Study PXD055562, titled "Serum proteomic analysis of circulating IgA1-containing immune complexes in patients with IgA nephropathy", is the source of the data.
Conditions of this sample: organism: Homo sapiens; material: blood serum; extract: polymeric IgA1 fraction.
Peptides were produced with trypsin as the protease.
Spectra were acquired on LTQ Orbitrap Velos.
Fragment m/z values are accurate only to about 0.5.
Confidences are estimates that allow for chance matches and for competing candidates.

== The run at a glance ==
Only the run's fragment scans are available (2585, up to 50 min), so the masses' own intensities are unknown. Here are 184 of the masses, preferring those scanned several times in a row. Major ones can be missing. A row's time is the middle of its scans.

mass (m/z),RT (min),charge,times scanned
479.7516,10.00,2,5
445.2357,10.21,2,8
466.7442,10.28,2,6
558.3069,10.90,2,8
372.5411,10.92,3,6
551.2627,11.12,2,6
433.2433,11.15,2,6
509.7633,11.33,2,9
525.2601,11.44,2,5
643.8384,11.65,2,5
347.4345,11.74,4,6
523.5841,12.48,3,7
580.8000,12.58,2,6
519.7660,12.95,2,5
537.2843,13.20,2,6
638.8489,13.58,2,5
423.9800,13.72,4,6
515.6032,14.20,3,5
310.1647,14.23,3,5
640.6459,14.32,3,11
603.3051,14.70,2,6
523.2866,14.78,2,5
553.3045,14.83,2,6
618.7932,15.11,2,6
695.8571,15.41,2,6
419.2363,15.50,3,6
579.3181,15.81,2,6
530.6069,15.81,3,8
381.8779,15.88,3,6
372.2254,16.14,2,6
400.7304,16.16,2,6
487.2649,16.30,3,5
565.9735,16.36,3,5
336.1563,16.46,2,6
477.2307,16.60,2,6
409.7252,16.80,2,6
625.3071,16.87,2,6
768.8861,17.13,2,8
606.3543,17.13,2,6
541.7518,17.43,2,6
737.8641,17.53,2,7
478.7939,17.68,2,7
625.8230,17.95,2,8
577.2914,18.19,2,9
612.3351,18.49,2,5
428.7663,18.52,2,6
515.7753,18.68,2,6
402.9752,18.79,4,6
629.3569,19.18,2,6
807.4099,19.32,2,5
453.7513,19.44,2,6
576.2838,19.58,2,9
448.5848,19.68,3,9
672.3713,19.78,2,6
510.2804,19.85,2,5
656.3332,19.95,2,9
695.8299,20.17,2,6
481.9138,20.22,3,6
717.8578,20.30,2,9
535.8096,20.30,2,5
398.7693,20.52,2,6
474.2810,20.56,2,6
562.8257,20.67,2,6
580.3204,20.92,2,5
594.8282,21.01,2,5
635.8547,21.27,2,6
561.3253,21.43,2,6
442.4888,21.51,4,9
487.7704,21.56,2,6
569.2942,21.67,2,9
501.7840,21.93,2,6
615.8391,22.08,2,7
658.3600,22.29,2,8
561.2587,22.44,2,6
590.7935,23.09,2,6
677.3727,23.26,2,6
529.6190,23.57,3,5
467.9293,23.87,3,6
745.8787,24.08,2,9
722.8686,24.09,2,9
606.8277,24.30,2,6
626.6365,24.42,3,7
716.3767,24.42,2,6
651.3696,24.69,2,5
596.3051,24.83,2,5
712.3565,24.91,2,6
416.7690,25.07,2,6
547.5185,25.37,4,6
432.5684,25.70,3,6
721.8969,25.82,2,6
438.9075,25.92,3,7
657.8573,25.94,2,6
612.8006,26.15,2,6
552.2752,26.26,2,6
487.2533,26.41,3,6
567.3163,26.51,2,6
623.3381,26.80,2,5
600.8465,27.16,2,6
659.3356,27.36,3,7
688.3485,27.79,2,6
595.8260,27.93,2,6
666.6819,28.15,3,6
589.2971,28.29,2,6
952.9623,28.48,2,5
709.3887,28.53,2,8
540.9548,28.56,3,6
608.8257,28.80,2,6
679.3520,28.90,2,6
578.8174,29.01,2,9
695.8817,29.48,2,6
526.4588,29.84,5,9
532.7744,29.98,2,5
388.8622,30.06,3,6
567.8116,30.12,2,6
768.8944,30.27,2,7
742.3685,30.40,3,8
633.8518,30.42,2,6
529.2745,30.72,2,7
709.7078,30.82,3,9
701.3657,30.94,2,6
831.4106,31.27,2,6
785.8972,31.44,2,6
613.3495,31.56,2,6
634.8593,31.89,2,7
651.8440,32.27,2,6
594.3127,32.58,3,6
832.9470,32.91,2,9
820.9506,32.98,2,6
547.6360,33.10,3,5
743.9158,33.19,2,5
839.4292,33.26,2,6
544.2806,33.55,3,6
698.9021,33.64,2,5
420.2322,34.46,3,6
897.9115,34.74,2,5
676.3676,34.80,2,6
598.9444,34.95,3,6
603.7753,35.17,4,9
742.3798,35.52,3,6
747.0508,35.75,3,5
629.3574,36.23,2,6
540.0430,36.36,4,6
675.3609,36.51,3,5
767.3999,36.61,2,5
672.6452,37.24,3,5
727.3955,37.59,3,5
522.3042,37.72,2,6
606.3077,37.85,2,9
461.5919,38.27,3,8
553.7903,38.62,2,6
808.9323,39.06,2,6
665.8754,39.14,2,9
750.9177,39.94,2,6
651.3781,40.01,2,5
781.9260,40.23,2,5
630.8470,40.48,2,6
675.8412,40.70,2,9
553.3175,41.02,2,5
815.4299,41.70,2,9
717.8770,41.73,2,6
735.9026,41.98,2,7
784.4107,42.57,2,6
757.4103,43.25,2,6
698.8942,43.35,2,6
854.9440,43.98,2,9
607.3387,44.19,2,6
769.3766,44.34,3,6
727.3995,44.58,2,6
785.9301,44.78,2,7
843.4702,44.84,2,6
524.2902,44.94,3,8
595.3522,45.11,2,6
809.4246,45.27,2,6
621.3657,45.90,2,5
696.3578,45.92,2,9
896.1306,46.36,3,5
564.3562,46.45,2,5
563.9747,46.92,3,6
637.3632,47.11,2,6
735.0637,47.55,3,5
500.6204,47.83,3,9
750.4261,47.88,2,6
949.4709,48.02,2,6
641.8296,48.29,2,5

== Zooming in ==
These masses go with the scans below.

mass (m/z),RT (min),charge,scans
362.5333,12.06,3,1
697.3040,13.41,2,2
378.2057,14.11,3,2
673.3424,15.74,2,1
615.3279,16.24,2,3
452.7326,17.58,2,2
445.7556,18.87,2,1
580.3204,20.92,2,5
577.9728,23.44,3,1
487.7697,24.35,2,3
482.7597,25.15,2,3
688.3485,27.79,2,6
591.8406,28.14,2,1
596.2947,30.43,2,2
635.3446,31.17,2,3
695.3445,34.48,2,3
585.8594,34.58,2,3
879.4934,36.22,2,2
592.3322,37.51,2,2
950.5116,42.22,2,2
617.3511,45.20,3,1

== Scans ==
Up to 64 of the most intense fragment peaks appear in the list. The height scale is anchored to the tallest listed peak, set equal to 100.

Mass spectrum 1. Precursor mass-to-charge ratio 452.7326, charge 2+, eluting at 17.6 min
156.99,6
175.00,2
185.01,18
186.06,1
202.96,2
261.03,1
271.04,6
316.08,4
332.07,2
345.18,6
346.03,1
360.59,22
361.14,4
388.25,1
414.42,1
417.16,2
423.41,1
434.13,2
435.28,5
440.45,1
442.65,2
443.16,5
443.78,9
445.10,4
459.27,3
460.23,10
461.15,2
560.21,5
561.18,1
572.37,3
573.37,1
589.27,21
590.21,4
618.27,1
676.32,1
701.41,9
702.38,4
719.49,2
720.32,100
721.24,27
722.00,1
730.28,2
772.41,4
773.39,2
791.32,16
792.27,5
Peak labels:
175.00  y1
345.18  y3
460.23  y4
589.27  y5
720.32  y6
360.59  y6 2+
791.32  y7
185.01  b2
316.08  b3
445.10  b4
560.21  b5
730.28  b7
271.04  y2-NH3
443.16  y4-NH3
417.16  a4
443.78  precursor-H2O 2+
461.15  y4 13C
561.18  b5 13C
590.21  y5 13C
721.24  y6 13C
792.27  y7 13C
Rank 1: IAMEDGLR - firm

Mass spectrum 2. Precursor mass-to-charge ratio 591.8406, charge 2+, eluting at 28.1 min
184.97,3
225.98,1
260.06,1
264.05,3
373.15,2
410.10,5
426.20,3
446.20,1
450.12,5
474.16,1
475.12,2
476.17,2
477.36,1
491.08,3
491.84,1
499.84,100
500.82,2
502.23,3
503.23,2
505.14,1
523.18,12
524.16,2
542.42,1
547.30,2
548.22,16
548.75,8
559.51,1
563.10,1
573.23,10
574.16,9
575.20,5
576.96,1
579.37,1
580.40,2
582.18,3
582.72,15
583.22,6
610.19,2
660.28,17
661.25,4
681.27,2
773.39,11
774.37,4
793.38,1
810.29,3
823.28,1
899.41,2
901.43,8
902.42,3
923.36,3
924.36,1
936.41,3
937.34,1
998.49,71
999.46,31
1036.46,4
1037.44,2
Peak labels:
260.06  y2
373.15  y3
502.23  y4
573.23  y5
660.28  y6
773.39  y7
901.43  y8
998.49  y9
499.84  y9 2+
548.22  y10 2+
184.97  b2
410.10  b4
523.18  b5
610.19  b6
681.27  b7
810.29  b8
923.36  b9
1036.46  b10
264.05  b3-H2O
582.18  a6
582.72  precursor-H2O 2+
524.16  b5 13C
661.25  y6 13C
774.37  y7 13C
902.42  y8 13C
924.36  b9 13C
999.46  y9 13C
1037.44  b10 13C
Rank 1: SPPQISAEILK - firm

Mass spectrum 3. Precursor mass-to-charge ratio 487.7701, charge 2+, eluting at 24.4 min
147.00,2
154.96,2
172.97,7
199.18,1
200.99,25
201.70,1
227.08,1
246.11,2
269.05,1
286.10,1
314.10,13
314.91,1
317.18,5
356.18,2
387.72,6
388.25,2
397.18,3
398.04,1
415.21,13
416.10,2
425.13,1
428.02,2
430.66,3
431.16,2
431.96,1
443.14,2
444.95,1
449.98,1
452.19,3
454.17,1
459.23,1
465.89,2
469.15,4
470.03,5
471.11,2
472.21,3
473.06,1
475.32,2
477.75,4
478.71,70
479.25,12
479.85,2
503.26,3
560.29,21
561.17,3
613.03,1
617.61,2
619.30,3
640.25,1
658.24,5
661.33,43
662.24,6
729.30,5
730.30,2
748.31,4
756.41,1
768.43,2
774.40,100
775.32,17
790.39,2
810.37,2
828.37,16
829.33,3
Peak labels:
246.11  y2
317.18  y3
503.26  y4
560.29  y5
661.33  y6
774.40  y7
387.72  y7 2+
452.19  y8 2+
200.99  b2
314.10  b3
415.21  b4
472.21  b5
658.24  b6
729.30  b7
828.37  b8
397.18  b4-H2O
172.97  a2
478.71  precursor-H2O 2+
398.04  b4-H2O 13C
416.10  b4 13C
473.06  b5 13C
561.17  y5 13C
662.24  y6 13C
730.30  b7 13C
775.32  y7 13C
829.33  b8 13C
Rank 1: AELTGWAVK - firm

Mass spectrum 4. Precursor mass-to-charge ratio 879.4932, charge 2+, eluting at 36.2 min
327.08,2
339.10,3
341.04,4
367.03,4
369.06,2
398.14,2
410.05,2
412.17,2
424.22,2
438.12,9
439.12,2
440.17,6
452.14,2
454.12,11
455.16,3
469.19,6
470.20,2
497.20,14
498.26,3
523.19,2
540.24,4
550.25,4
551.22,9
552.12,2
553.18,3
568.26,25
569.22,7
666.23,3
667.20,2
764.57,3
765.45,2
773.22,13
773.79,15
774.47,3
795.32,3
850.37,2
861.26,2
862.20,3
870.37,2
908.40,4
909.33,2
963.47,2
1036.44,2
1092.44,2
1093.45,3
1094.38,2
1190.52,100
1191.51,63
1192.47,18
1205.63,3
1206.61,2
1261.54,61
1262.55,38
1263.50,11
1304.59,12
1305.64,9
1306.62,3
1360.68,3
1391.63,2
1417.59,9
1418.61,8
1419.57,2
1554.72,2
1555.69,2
Peak labels:
367.03  y3
454.12  y4
553.18  y5
666.23  y6
795.32  y7
908.40  y8
1093.45  y10
1190.52  y11
1261.54  y12
1360.68  y13
1417.59  y14
773.79  y15 2+
341.04  b3
398.14  b4
497.20  b5
568.26  b6
850.37  b9
963.47  b10
1092.44  b11
1205.63  b12
1304.59  b13
1391.63  b14
1554.72  b15
550.25  b6-H2O
551.22  b6-NH3
469.19  a5
540.24  a6
870.37  precursor-H2O 2+
455.16  y4 13C
498.26  b5 13C
552.12  b6-NH3 13C
569.22  b6 13C
909.33  y8 13C
1094.38  y10 13C
1191.51  y11 13C
1206.61  b12 13C
1262.55  y12 13C
1305.64  b13 13C
1418.61  y14 13C
1555.69  b15 13C
Rank 1: VLQGVAPGQLELVSYGK - firm

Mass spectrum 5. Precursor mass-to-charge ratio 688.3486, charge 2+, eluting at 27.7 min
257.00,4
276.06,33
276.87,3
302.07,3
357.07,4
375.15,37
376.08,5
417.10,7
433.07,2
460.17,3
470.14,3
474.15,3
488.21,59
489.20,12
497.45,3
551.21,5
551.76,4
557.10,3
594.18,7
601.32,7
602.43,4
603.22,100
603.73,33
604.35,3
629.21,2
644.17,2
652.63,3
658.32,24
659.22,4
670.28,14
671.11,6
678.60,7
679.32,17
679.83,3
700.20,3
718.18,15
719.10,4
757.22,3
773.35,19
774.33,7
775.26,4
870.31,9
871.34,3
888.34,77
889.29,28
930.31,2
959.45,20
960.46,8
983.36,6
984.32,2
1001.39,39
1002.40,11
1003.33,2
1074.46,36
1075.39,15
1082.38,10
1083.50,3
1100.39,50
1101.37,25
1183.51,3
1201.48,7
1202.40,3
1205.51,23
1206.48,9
Peak labels:
276.06  y2
375.15  y3
488.21  y4
601.32  y5
658.32  y6
773.35  y7
959.45  y9
1074.46  y10
1205.51  y11
603.73  y11 2+
302.07  b3
417.10  b4
718.18  b7
775.26  b8
1001.39  b10
1100.39  b11
1201.48  b12
357.07  y3-H2O
470.14  b5-H2O
700.20  b7-H2O
757.22  b8-H2O
870.31  b9-H2O
983.36  b10-H2O
1082.38  b11-H2O
1183.51  b12-H2O
460.17  a5
888.34  y8 or b9
679.32  precursor-H2O 2+
376.08  y3 13C
489.20  y4 13C
659.22  y6 13C
719.10  b7 13C
774.33  y7 13C
960.46  y9 13C
984.32  b10-H2O 13C
1002.40  b10 13C
1075.39  y10 13C
1083.50  b11-H2O 13C
1101.37  b11 13C
1202.40  b12 13C
1206.48  y11 13C
Rank 1: AVMDADDGLLVTR - firm

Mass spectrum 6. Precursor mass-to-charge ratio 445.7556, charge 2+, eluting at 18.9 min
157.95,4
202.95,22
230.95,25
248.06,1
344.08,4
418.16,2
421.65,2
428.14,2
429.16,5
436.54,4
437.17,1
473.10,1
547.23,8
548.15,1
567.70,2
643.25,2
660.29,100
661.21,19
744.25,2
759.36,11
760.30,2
Peak labels:
248.06  y2
547.23  y5
660.29  y6
759.36  y7
230.95  b2
344.08  b3
473.10  b4
744.25  b7
202.95  a2
436.54  precursor-H2O 2+
548.15  y5 13C
661.21  y6 13C
760.30  y7 13C
Rank 1: MVLEAVTK - firm

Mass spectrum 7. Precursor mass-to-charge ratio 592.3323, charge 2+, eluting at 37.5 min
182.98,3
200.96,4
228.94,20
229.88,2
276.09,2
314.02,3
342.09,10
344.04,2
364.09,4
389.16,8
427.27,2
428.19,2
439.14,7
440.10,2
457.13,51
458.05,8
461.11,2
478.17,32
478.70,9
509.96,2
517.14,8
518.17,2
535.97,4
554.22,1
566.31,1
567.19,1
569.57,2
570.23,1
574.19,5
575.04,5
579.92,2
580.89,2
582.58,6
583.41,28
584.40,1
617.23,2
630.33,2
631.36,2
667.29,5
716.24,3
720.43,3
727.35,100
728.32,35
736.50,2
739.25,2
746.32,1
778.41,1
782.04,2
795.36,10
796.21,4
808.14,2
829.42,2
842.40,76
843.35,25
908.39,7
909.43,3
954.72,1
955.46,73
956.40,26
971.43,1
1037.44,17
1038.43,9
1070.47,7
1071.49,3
Peak labels:
276.09  y2
389.16  y3
517.14  y4
727.35  y6
364.09  y6 2+
842.40  y7
955.46  y8
478.17  y8 2+
1070.47  y9
228.94  b2
342.09  b3
457.13  b4
554.22  b5
667.29  b6
795.36  b7
908.39  b8
1037.44  b9
439.14  b4-H2O
200.96  a2
314.02  a3
583.41  precursor-H2O 2+
458.05  b4 13C
518.17  y4 13C
728.32  y6 13C
796.21  b7 13C
843.35  y7 13C
909.43  b8 13C
956.40  y8 13C
1038.43  b9 13C
1071.49  y9 13C
Rank 1: LDIDPLQLEK - tentative; or IDIDPLQLEK - tentative

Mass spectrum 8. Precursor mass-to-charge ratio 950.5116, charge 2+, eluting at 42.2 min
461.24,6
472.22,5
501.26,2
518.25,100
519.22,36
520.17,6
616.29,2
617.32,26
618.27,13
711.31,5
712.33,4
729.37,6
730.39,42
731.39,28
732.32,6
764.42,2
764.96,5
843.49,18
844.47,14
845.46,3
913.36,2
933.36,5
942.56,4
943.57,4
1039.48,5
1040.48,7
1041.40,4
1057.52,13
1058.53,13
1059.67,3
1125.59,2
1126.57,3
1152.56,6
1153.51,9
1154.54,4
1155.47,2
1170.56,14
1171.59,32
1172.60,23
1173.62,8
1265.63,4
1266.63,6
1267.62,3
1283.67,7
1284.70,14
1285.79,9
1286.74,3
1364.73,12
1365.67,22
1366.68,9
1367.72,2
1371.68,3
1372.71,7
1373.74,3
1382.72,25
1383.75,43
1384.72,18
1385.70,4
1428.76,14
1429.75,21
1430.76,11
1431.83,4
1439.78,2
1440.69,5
Peak labels:
461.24  y4
518.25  y5
617.32  y6
730.39  y7
843.49  y8
942.56  y9
1171.59  y11
1284.70  y12
1371.68  y13
1428.76  y14
764.42  y15 2+
472.22  b5
616.29  b7
729.37  b8
1170.56  b12
1283.67  b13
1382.72  b14
1439.78  b15
711.31  b8-H2O
1152.56  b12-H2O
1153.51  b12-NH3
1265.63  b13-H2O
1364.73  b14-H2O
1365.67  b14-NH3
1057.52  b11 or y10
519.22  y5 13C
618.27  y6 13C
1172.60  y11 13C
1285.79  y12 13C
1366.68  b14-NH3 13C
Rank 1: SGIDVGSINDVILVGGQTR - firm

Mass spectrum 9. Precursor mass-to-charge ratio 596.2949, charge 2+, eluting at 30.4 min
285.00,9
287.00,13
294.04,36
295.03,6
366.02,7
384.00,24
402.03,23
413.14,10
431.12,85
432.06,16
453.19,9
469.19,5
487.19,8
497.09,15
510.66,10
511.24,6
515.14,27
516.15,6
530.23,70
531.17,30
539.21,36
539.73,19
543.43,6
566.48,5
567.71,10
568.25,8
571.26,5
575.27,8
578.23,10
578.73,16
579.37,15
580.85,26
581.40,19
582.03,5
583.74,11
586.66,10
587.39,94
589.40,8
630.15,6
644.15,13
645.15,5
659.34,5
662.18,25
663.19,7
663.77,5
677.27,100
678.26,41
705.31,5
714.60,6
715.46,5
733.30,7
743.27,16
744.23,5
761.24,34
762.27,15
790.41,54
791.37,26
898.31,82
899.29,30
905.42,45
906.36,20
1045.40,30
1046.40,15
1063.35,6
Peak labels:
294.04  y2
431.12  y3
530.23  y4
677.27  y5
790.41  y6
905.42  y7
453.19  y7 2+
510.66  y8 2+
539.21  y9 2+
567.71  y10 2+
287.00  b4
402.03  b5
515.14  b6
662.18  b7
761.24  b8
898.31  b9
1045.40  b10
413.14  y3-H2O
659.34  y5-H2O
384.00  b5-H2O
497.09  b6-H2O
644.15  b7-H2O
743.27  b8-H2O
733.30  a8
587.39  precursor-H2O 2+
432.06  y3 13C
516.15  b6 13C
531.17  y4 13C
645.15  b7-H2O 13C
663.19  b7 13C
678.26  y5 13C
744.23  b8-H2O 13C
762.27  b8 13C
791.37  y6 13C
899.29  b9 13C
906.36  y7 13C
1046.40  b10 13C
Rank 1: GGGDDLFVHFK - firm

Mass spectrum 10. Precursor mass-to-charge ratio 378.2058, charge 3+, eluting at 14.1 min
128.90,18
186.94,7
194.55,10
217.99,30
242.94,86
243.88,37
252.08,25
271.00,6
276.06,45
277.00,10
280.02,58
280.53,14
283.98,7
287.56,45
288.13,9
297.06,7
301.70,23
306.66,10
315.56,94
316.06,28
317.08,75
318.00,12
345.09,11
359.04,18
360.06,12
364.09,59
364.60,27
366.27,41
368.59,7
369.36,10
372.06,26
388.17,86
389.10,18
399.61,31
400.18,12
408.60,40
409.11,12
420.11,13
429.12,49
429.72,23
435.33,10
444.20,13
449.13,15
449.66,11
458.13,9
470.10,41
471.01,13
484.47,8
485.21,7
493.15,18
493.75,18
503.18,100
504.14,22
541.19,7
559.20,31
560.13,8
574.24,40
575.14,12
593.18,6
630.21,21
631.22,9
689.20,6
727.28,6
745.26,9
Peak labels:
217.99  y2
317.08  y3
388.17  y4
194.55  y4 2+
503.18  y5
252.08  y5 2+
574.24  y6
287.56  y6 2+
689.20  y7
429.12  y9 2+
493.15  y10 2+
276.06  b2
186.94  b3 2+
444.20  b4
559.20  b5
280.02  b5 2+
630.21  b6
315.56  b6 2+
745.26  b7
408.60  b8 2+
458.13  b9 2+
541.19  b5-H2O
271.00  b5-H2O 2+
306.66  b6-H2O 2+
727.28  b7-H2O
449.13  b9-H2O 2+
345.09  a3 or y7 2+
389.10  y4 13C
504.14  y5 13C
560.13  b5 13C
575.14  y6 13C
631.22  b6 13C
Rank 1: FKPADADAVAK - firm

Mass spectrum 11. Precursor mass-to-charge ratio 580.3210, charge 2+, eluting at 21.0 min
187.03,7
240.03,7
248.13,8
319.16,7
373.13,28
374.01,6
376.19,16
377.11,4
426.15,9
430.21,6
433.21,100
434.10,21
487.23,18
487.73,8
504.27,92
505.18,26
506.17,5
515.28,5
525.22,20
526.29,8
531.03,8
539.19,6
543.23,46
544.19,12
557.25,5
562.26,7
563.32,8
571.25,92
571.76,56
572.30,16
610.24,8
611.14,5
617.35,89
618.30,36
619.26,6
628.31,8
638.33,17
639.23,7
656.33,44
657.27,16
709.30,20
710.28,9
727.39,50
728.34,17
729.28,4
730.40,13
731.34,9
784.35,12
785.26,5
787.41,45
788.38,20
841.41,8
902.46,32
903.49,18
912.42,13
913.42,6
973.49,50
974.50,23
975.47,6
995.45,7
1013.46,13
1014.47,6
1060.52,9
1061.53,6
Peak labels:
248.13  y2
319.16  y3
376.19  y4
433.21  y5
504.27  y6
617.35  y7
730.40  y8
787.41  y9
902.46  y10
973.49  y11
487.73  y11 2+
1060.52  y12
187.03  b2
373.13  b4
430.21  b5
543.23  b6
656.33  b7
727.39  b8
784.35  b9
841.41  b10
912.42  b11
1013.46  b12
240.03  b3-H2O
525.22  b6-H2O
638.33  b7-H2O
709.30  b8-H2O
995.45  b12-H2O
515.28  a6
628.31  a7
571.25  precursor-H2O 2+
374.01  b4 13C
377.11  y4 13C
434.10  y5 13C
505.18  y6 13C
526.29  b6-H2O 13C
544.19  b6 13C
618.30  y7 13C
639.23  b7-H2O 13C
657.27  b7 13C
710.28  b8-H2O 13C
728.34  b8 13C
785.26  b9 13C
788.38  y9 13C
903.49  y10 13C
913.42  b11 13C
974.50  y11 13C
1014.47  b12 13C
1061.53  y12 13C
Rank 1: VSADGLLAGGATK - firm

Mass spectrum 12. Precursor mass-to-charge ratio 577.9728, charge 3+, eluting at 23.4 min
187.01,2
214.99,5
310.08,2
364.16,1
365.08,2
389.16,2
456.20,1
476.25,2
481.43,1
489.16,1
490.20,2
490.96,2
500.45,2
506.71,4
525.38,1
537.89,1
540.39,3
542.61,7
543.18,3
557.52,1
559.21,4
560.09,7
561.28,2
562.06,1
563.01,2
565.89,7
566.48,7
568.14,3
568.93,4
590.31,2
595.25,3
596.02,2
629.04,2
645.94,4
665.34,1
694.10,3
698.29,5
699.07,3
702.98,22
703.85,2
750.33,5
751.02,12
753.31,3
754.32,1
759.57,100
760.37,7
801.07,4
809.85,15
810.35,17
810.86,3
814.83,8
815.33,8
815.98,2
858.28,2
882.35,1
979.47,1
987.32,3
Peak labels:
476.25  y4
753.31  y6
595.25  y10 2+
645.94  y11 2+
702.98  y12 2+
759.57  y13 2+
810.35  y14 2+
214.99  b2
543.18  b5
490.20  b9 2+
310.08  b3-H2O
187.01  a2
754.32  y6 13C
Rank 1: ITINTAHVEYNSTIR - firm

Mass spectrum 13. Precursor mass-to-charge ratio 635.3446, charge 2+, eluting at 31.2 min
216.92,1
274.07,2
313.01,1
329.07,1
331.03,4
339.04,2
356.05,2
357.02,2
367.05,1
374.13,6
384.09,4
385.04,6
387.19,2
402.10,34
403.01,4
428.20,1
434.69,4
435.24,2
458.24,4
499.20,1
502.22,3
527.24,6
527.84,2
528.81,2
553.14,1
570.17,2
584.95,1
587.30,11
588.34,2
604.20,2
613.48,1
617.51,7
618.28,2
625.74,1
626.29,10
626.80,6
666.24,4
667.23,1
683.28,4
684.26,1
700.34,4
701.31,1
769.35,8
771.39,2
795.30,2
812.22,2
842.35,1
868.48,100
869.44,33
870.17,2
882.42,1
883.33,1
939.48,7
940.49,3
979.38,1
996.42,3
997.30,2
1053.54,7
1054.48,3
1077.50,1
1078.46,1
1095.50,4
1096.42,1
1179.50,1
Peak labels:
274.07  y2
458.24  y4
587.30  y5
700.34  y6
771.39  y7
868.48  y8
434.69  y8 2+
939.48  y9
1053.54  y10
527.24  y10 2+
331.03  b3
402.10  b4
683.28  b7
996.42  b10
1095.50  b11
384.09  b4-H2O
385.04  b4-NH3
666.24  b7-NH3
374.13  a4
626.29  precursor-H2O 2+
403.01  b4 13C
588.34  y5 13C
667.23  b7-NH3 13C
684.26  b7 13C
701.31  y6 13C
869.44  y8 13C
940.49  y9 13C
997.30  b10 13C
1054.48  y10 13C
1096.42  b11 13C
Rank 1: TDNAPAIEALVR - firm

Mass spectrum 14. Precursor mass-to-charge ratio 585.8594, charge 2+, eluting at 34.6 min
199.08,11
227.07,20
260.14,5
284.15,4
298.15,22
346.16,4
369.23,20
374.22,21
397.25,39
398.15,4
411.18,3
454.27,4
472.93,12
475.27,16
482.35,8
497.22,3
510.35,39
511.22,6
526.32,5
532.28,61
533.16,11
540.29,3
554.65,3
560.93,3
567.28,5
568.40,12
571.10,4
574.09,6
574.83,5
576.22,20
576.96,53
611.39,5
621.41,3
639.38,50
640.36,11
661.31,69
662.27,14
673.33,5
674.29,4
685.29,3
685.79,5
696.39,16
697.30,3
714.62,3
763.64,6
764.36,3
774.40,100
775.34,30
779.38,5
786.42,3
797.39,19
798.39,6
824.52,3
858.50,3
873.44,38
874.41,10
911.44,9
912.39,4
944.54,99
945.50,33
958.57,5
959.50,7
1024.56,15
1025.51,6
Peak labels:
260.14  y2
374.22  y3
475.27  y4
532.28  y5
661.31  y6
774.40  y7
873.44  y8
944.54  y9
472.93  y9 2+
227.07  b2
298.15  b3
397.25  b4
510.35  b5
639.38  b6
696.39  b7
797.39  b8
911.44  b9
1024.56  b10
621.41  b6-H2O
779.38  b8-H2O
199.08  a2
369.23  a4
482.35  a5
611.39  a6
576.96  precursor-H2O 2+
398.15  b4 13C
511.22  b5 13C
533.16  y5 13C
640.36  b6 13C
662.27  y6 13C
697.30  b7 13C
775.34  y7 13C
798.39  b8 13C
874.41  y8 13C
912.39  b9 13C
945.50  y9 13C
1025.51  b10 13C
Rank 1: LLAVLEGTNLK - firm

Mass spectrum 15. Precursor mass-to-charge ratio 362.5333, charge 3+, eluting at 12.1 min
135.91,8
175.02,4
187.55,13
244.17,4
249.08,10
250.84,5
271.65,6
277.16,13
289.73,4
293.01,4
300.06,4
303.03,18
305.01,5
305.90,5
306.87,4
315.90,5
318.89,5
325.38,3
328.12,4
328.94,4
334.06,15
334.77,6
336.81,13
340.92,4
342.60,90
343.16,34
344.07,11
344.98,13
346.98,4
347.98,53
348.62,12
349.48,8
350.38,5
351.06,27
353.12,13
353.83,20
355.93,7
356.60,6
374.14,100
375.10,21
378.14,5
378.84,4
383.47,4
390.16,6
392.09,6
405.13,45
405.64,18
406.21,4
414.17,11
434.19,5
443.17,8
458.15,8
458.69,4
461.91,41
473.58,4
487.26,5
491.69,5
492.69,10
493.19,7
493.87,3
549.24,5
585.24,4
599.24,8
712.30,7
Peak labels:
175.02  y1
303.03  y2
374.14  y3
187.55  y3 2+
487.26  y4
244.17  y4 2+
336.81  y6 2+
405.13  y7 2+
461.91  y8 2+
277.16  b2
414.17  b3
599.24  b5
712.30  b6
249.08  a2
135.91  immonium Y
375.10  y3 13C
Rank 1: YLHQGIAQR - firm

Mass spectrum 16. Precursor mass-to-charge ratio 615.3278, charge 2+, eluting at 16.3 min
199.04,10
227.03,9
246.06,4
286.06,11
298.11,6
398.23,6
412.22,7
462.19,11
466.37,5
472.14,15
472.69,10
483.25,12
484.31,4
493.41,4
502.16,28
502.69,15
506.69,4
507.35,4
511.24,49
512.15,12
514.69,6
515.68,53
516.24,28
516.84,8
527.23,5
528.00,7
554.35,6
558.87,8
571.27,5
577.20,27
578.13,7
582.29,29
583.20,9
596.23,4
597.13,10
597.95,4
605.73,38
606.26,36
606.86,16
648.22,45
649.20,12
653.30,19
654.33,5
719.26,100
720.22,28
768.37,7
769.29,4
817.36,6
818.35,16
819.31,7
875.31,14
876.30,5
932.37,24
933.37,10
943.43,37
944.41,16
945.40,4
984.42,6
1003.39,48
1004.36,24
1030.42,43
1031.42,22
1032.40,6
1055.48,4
Peak labels:
246.06  y2
462.19  y4
577.20  y5
648.22  y6
719.26  y7
818.35  y8
875.31  y9
932.37  y10
1003.39  y11
502.16  y11 2+
558.87  y12 2+
227.03  b2
298.11  b3
412.22  b5
511.24  b6
582.29  b7
653.30  b8
768.37  b9
984.42  b11
1055.48  b12
199.04  a2
483.25  a6
554.35  a7
606.26  precursor-H2O 2+
512.15  b6 13C
578.13  y5 13C
583.20  b7 13C
649.20  y6 13C
654.33  b8 13C
720.22  y7 13C
769.29  b9 13C
819.31  y8 13C
876.30  y9 13C
933.37  y10 13C
1004.36  y11 13C
Rank 1: LLAGGVAADSEAR - firm

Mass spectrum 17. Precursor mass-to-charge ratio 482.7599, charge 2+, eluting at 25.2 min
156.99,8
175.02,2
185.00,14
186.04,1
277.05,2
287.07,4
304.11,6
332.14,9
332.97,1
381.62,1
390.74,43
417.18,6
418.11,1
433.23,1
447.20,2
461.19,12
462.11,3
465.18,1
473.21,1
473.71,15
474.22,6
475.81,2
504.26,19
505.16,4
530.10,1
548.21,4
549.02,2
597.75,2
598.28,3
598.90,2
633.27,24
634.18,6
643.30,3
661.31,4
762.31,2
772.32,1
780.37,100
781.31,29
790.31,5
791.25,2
Peak labels:
175.02  y1
417.18  y3
504.26  y4
633.27  y5
780.37  y6
390.74  y6 2+
447.20  y7 2+
185.00  b2
332.14  b3
461.19  b4
548.21  b5
661.31  b6
790.31  b7
287.07  y2-NH3
643.30  b6-H2O
772.32  b7-H2O
473.71  precursor-H2O 2+
418.11  y3 13C
462.11  b4 13C
505.16  y4 13C
549.02  b5 13C
634.18  y5 13C
781.31  y6 13C
791.25  b7 13C
Rank 1: ALFESIER - firm

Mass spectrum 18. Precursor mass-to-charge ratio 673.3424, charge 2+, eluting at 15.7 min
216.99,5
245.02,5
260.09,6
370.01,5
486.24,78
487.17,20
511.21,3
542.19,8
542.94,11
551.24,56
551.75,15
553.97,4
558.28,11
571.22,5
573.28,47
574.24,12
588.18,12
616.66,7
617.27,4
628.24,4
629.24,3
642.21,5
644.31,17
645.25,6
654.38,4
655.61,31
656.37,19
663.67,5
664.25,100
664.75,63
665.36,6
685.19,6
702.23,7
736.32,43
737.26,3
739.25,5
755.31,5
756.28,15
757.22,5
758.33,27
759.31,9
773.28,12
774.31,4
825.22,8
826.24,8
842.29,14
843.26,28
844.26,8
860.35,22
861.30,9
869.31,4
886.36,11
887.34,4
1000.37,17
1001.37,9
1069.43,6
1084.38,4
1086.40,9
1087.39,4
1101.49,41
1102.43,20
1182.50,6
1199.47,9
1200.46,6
Peak labels:
260.09  y2
486.24  y4
573.28  y5
644.31  y6
758.33  y7
886.36  y8
1000.37  y9
1101.49  y10
551.24  y10 2+
616.66  y11 2+
245.02  b2
588.18  b5
702.23  b6
773.28  b7
860.35  b8
1086.40  b10
1199.47  b11
869.31  y8-NH3
1084.38  y10-NH3
542.19  y10-H2O 2+
571.22  b5-NH3
685.19  b6-NH3
755.31  b7-H2O
756.28  b7-NH3
842.29  b8-H2O
843.26  b8-NH3
1069.43  b10-NH3
1182.50  b11-NH3
216.99  a2
664.25  precursor-H2O 2+
487.17  y4 13C
574.24  y5 13C
645.25  y6 13C
757.22  b7-NH3 13C
759.31  y7 13C
774.31  b7 13C
844.26  b8-NH3 13C
861.30  b8 13C
887.34  y8 13C
1001.37  y9 13C
1087.39  b10 13C
1102.43  y10 13C
1200.46  b11 13C
Rank 1: LMTNQNASPELK - firm

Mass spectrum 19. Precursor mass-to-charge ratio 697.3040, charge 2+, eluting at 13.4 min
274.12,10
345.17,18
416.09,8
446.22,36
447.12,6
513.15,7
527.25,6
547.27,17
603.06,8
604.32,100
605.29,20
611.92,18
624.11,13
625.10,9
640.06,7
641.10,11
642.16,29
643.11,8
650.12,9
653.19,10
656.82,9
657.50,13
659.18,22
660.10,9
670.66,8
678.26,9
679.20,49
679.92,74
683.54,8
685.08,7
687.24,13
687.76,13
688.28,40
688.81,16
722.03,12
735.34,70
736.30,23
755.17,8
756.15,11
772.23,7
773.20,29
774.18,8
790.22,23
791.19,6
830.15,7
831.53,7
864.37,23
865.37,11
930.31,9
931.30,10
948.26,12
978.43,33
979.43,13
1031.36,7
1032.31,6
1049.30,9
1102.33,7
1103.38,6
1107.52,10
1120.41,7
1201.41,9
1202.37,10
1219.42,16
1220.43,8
Peak labels:
274.12  y2
345.17  y3
446.22  y4
547.27  y5
604.32  y6
735.34  y7
864.37  y8
978.43  y9
1107.52  y10
611.92  y11 2+
416.09  b4
659.18  b6
790.22  b7
948.26  b9
1049.30  b10
1120.41  b11
1219.42  b12
513.15  b5-NH3
641.10  b6-H2O
642.16  b6-NH3
772.23  b7-H2O
773.20  b7-NH3
830.15  b8-NH3
930.31  b9-H2O
931.30  b9-NH3
1031.36  b10-H2O
1102.33  b11-H2O
1201.41  b12-H2O
1202.37  b12-NH3
688.28  precursor-H2O 2+
447.12  y4 13C
605.29  y6 13C
643.11  b6-NH3 13C
660.10  b6 13C
736.30  y7 13C
774.18  b7-NH3 13C
791.19  b7 13C
865.37  y8 13C
979.43  y9 13C
1220.43  b12 13C
Rank 1: GNDENEMGTTAVR - firm

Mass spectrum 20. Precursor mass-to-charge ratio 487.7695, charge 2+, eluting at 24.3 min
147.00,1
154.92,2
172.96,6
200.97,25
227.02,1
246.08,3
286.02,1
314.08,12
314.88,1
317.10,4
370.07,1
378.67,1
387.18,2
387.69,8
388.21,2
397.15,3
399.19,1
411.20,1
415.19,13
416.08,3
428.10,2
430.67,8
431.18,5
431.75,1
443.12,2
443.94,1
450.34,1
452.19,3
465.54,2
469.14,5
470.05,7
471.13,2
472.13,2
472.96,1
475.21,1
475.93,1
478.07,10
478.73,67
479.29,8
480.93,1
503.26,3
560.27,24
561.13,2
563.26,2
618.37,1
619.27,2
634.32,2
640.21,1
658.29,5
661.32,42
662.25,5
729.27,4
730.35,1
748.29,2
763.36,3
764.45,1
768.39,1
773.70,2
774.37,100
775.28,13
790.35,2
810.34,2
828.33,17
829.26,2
Same precursor as scan 3 and at about the same time. Recurring here: scan 3's y2, y3, y4, y5, y6, y7, y7 2+ and y8 2+.
Peak labels:
246.08  y2
317.10  y3
503.26  y4
560.27  y5
661.32  y6
774.37  y7
387.69  y7 2+
452.19  y8 2+
200.97  b2
314.08  b3
415.19  b4
472.13  b5
658.29  b6
729.27  b7
828.33  b8
397.15  b4-H2O
810.34  b8-H2O
172.96  a2
478.73  precursor-H2O 2+
416.08  b4 13C
561.13  y5 13C
662.25  y6 13C
730.35  b7 13C
775.28  y7 13C
829.26  b8 13C
Rank 1: AELTGWAVK - firm

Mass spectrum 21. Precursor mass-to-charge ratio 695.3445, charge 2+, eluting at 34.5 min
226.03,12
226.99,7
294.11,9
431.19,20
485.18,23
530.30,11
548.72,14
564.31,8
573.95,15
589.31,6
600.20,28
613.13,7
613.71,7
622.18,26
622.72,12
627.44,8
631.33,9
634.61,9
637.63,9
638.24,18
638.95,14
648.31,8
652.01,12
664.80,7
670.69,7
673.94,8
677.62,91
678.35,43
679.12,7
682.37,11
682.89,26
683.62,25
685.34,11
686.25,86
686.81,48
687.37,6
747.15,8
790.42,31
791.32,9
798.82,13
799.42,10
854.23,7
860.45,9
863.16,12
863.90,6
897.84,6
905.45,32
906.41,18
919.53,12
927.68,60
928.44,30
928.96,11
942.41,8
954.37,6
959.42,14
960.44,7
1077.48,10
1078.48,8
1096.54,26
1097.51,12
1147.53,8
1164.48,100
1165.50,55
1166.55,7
Peak labels:
294.11  y2
431.19  y3
530.30  y4
790.42  y6
905.45  y7
1077.48  y9
1164.48  y10
226.03  b2
485.18  b5
600.20  b6
860.45  b8
959.42  b9
1096.54  b10
548.72  b10 2+
1147.53  y10-NH3
573.95  y10-H2O 2+
942.41  b9-NH3
685.34  a7
686.25  precursor-H2O 2+
791.32  y6 13C
906.41  y7 13C
960.44  b9 13C
1097.51  b10 13C
1165.50  y10 13C
Rank 1: PQSGDDLFVHFK - firm

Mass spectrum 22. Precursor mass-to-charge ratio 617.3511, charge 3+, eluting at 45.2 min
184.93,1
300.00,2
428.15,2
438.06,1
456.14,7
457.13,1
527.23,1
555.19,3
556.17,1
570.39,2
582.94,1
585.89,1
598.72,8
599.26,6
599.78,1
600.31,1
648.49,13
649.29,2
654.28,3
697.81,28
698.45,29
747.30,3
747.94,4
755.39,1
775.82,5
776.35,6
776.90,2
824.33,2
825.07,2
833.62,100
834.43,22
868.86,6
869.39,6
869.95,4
Peak labels:
570.39  y11 2+
598.72  y12 2+
648.49  y13 2+
697.81  y14 2+
747.30  y15 2+
776.35  y16 2+
833.62  y17 2+
868.86  y18 2+
456.14  b5
555.19  b6
654.28  b7
869.39  b10
428.15  a5
457.13  b5 13C
556.17  b6 13C
Rank 1: LADGVVVGSALIDHIATAK - firm

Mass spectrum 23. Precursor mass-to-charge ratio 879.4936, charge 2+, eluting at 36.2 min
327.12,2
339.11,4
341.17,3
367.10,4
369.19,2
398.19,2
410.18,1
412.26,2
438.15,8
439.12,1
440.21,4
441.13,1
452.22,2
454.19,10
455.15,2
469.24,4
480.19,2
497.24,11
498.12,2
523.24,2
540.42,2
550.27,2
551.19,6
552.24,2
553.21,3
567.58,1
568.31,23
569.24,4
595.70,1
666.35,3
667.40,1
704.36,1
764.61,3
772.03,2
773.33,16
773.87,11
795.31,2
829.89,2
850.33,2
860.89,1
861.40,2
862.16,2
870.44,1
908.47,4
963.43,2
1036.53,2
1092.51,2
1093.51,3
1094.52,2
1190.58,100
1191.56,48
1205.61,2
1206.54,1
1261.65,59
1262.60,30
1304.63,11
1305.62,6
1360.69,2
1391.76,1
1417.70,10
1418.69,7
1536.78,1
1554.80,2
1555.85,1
Same precursor as scan 4 and at about the same time. The peaks in common include that scan's y6, y8, y10, y11, y12, y13, y14 and y15 2+.
Peak labels:
367.10  y3
454.19  y4
553.21  y5
666.35  y6
908.47  y8
1093.51  y10
1190.58  y11
1261.65  y12
1360.69  y13
1417.70  y14
773.33  y15 2+
829.89  y16 2+
341.17  b3
497.24  b5
568.31  b6
850.33  b9
1092.51  b11
1205.61  b12
1304.63  b13
1391.76  b14
1554.80  b15
480.19  b5-NH3
551.19  b6-NH3
704.36  b8-H2O
469.24  a5
540.42  a6
455.15  y4 13C
498.12  b5 13C
552.24  b6-NH3 13C
569.24  b6 13C
667.40  y6 13C
1094.52  y10 13C
1191.56  y11 13C
1206.54  b12 13C
1262.60  y12 13C
1305.62  b13 13C
1418.69  y14 13C
1555.85  b15 13C
Rank 1: VLQGVAPGQLELVSYGK - firm

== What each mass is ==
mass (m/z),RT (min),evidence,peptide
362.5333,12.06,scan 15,YLHQGIAQR
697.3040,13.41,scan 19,GNDENEMGTTAVR
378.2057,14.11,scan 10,FKPADADAVAK
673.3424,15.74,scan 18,LMTNQNASPELK
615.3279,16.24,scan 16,LLAGGVAADSEAR
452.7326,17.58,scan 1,IAMEDGLR
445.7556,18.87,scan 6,MVLEAVTK
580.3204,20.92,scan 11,VSADGLLAGGATK
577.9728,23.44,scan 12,ITINTAHVEYNSTIR
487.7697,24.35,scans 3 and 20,AELTGWAVK
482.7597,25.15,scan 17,ALFESIER
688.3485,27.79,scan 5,AVMDADDGLLVTR
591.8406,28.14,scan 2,SPPQISAEILK
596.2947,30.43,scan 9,GGGDDLFVHFK
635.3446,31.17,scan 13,TDNAPAIEALVR
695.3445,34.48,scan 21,PQSGDDLFVHFK
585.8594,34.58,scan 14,LLAVLEGTNLK
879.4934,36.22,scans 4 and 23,VLQGVAPGQLELVSYGK
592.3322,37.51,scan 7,LDIDPLQLEK (I or L uncertain)
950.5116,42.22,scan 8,SGIDVGSINDVILVGGQTR
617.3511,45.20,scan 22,LADGVVVGSALIDHIATAK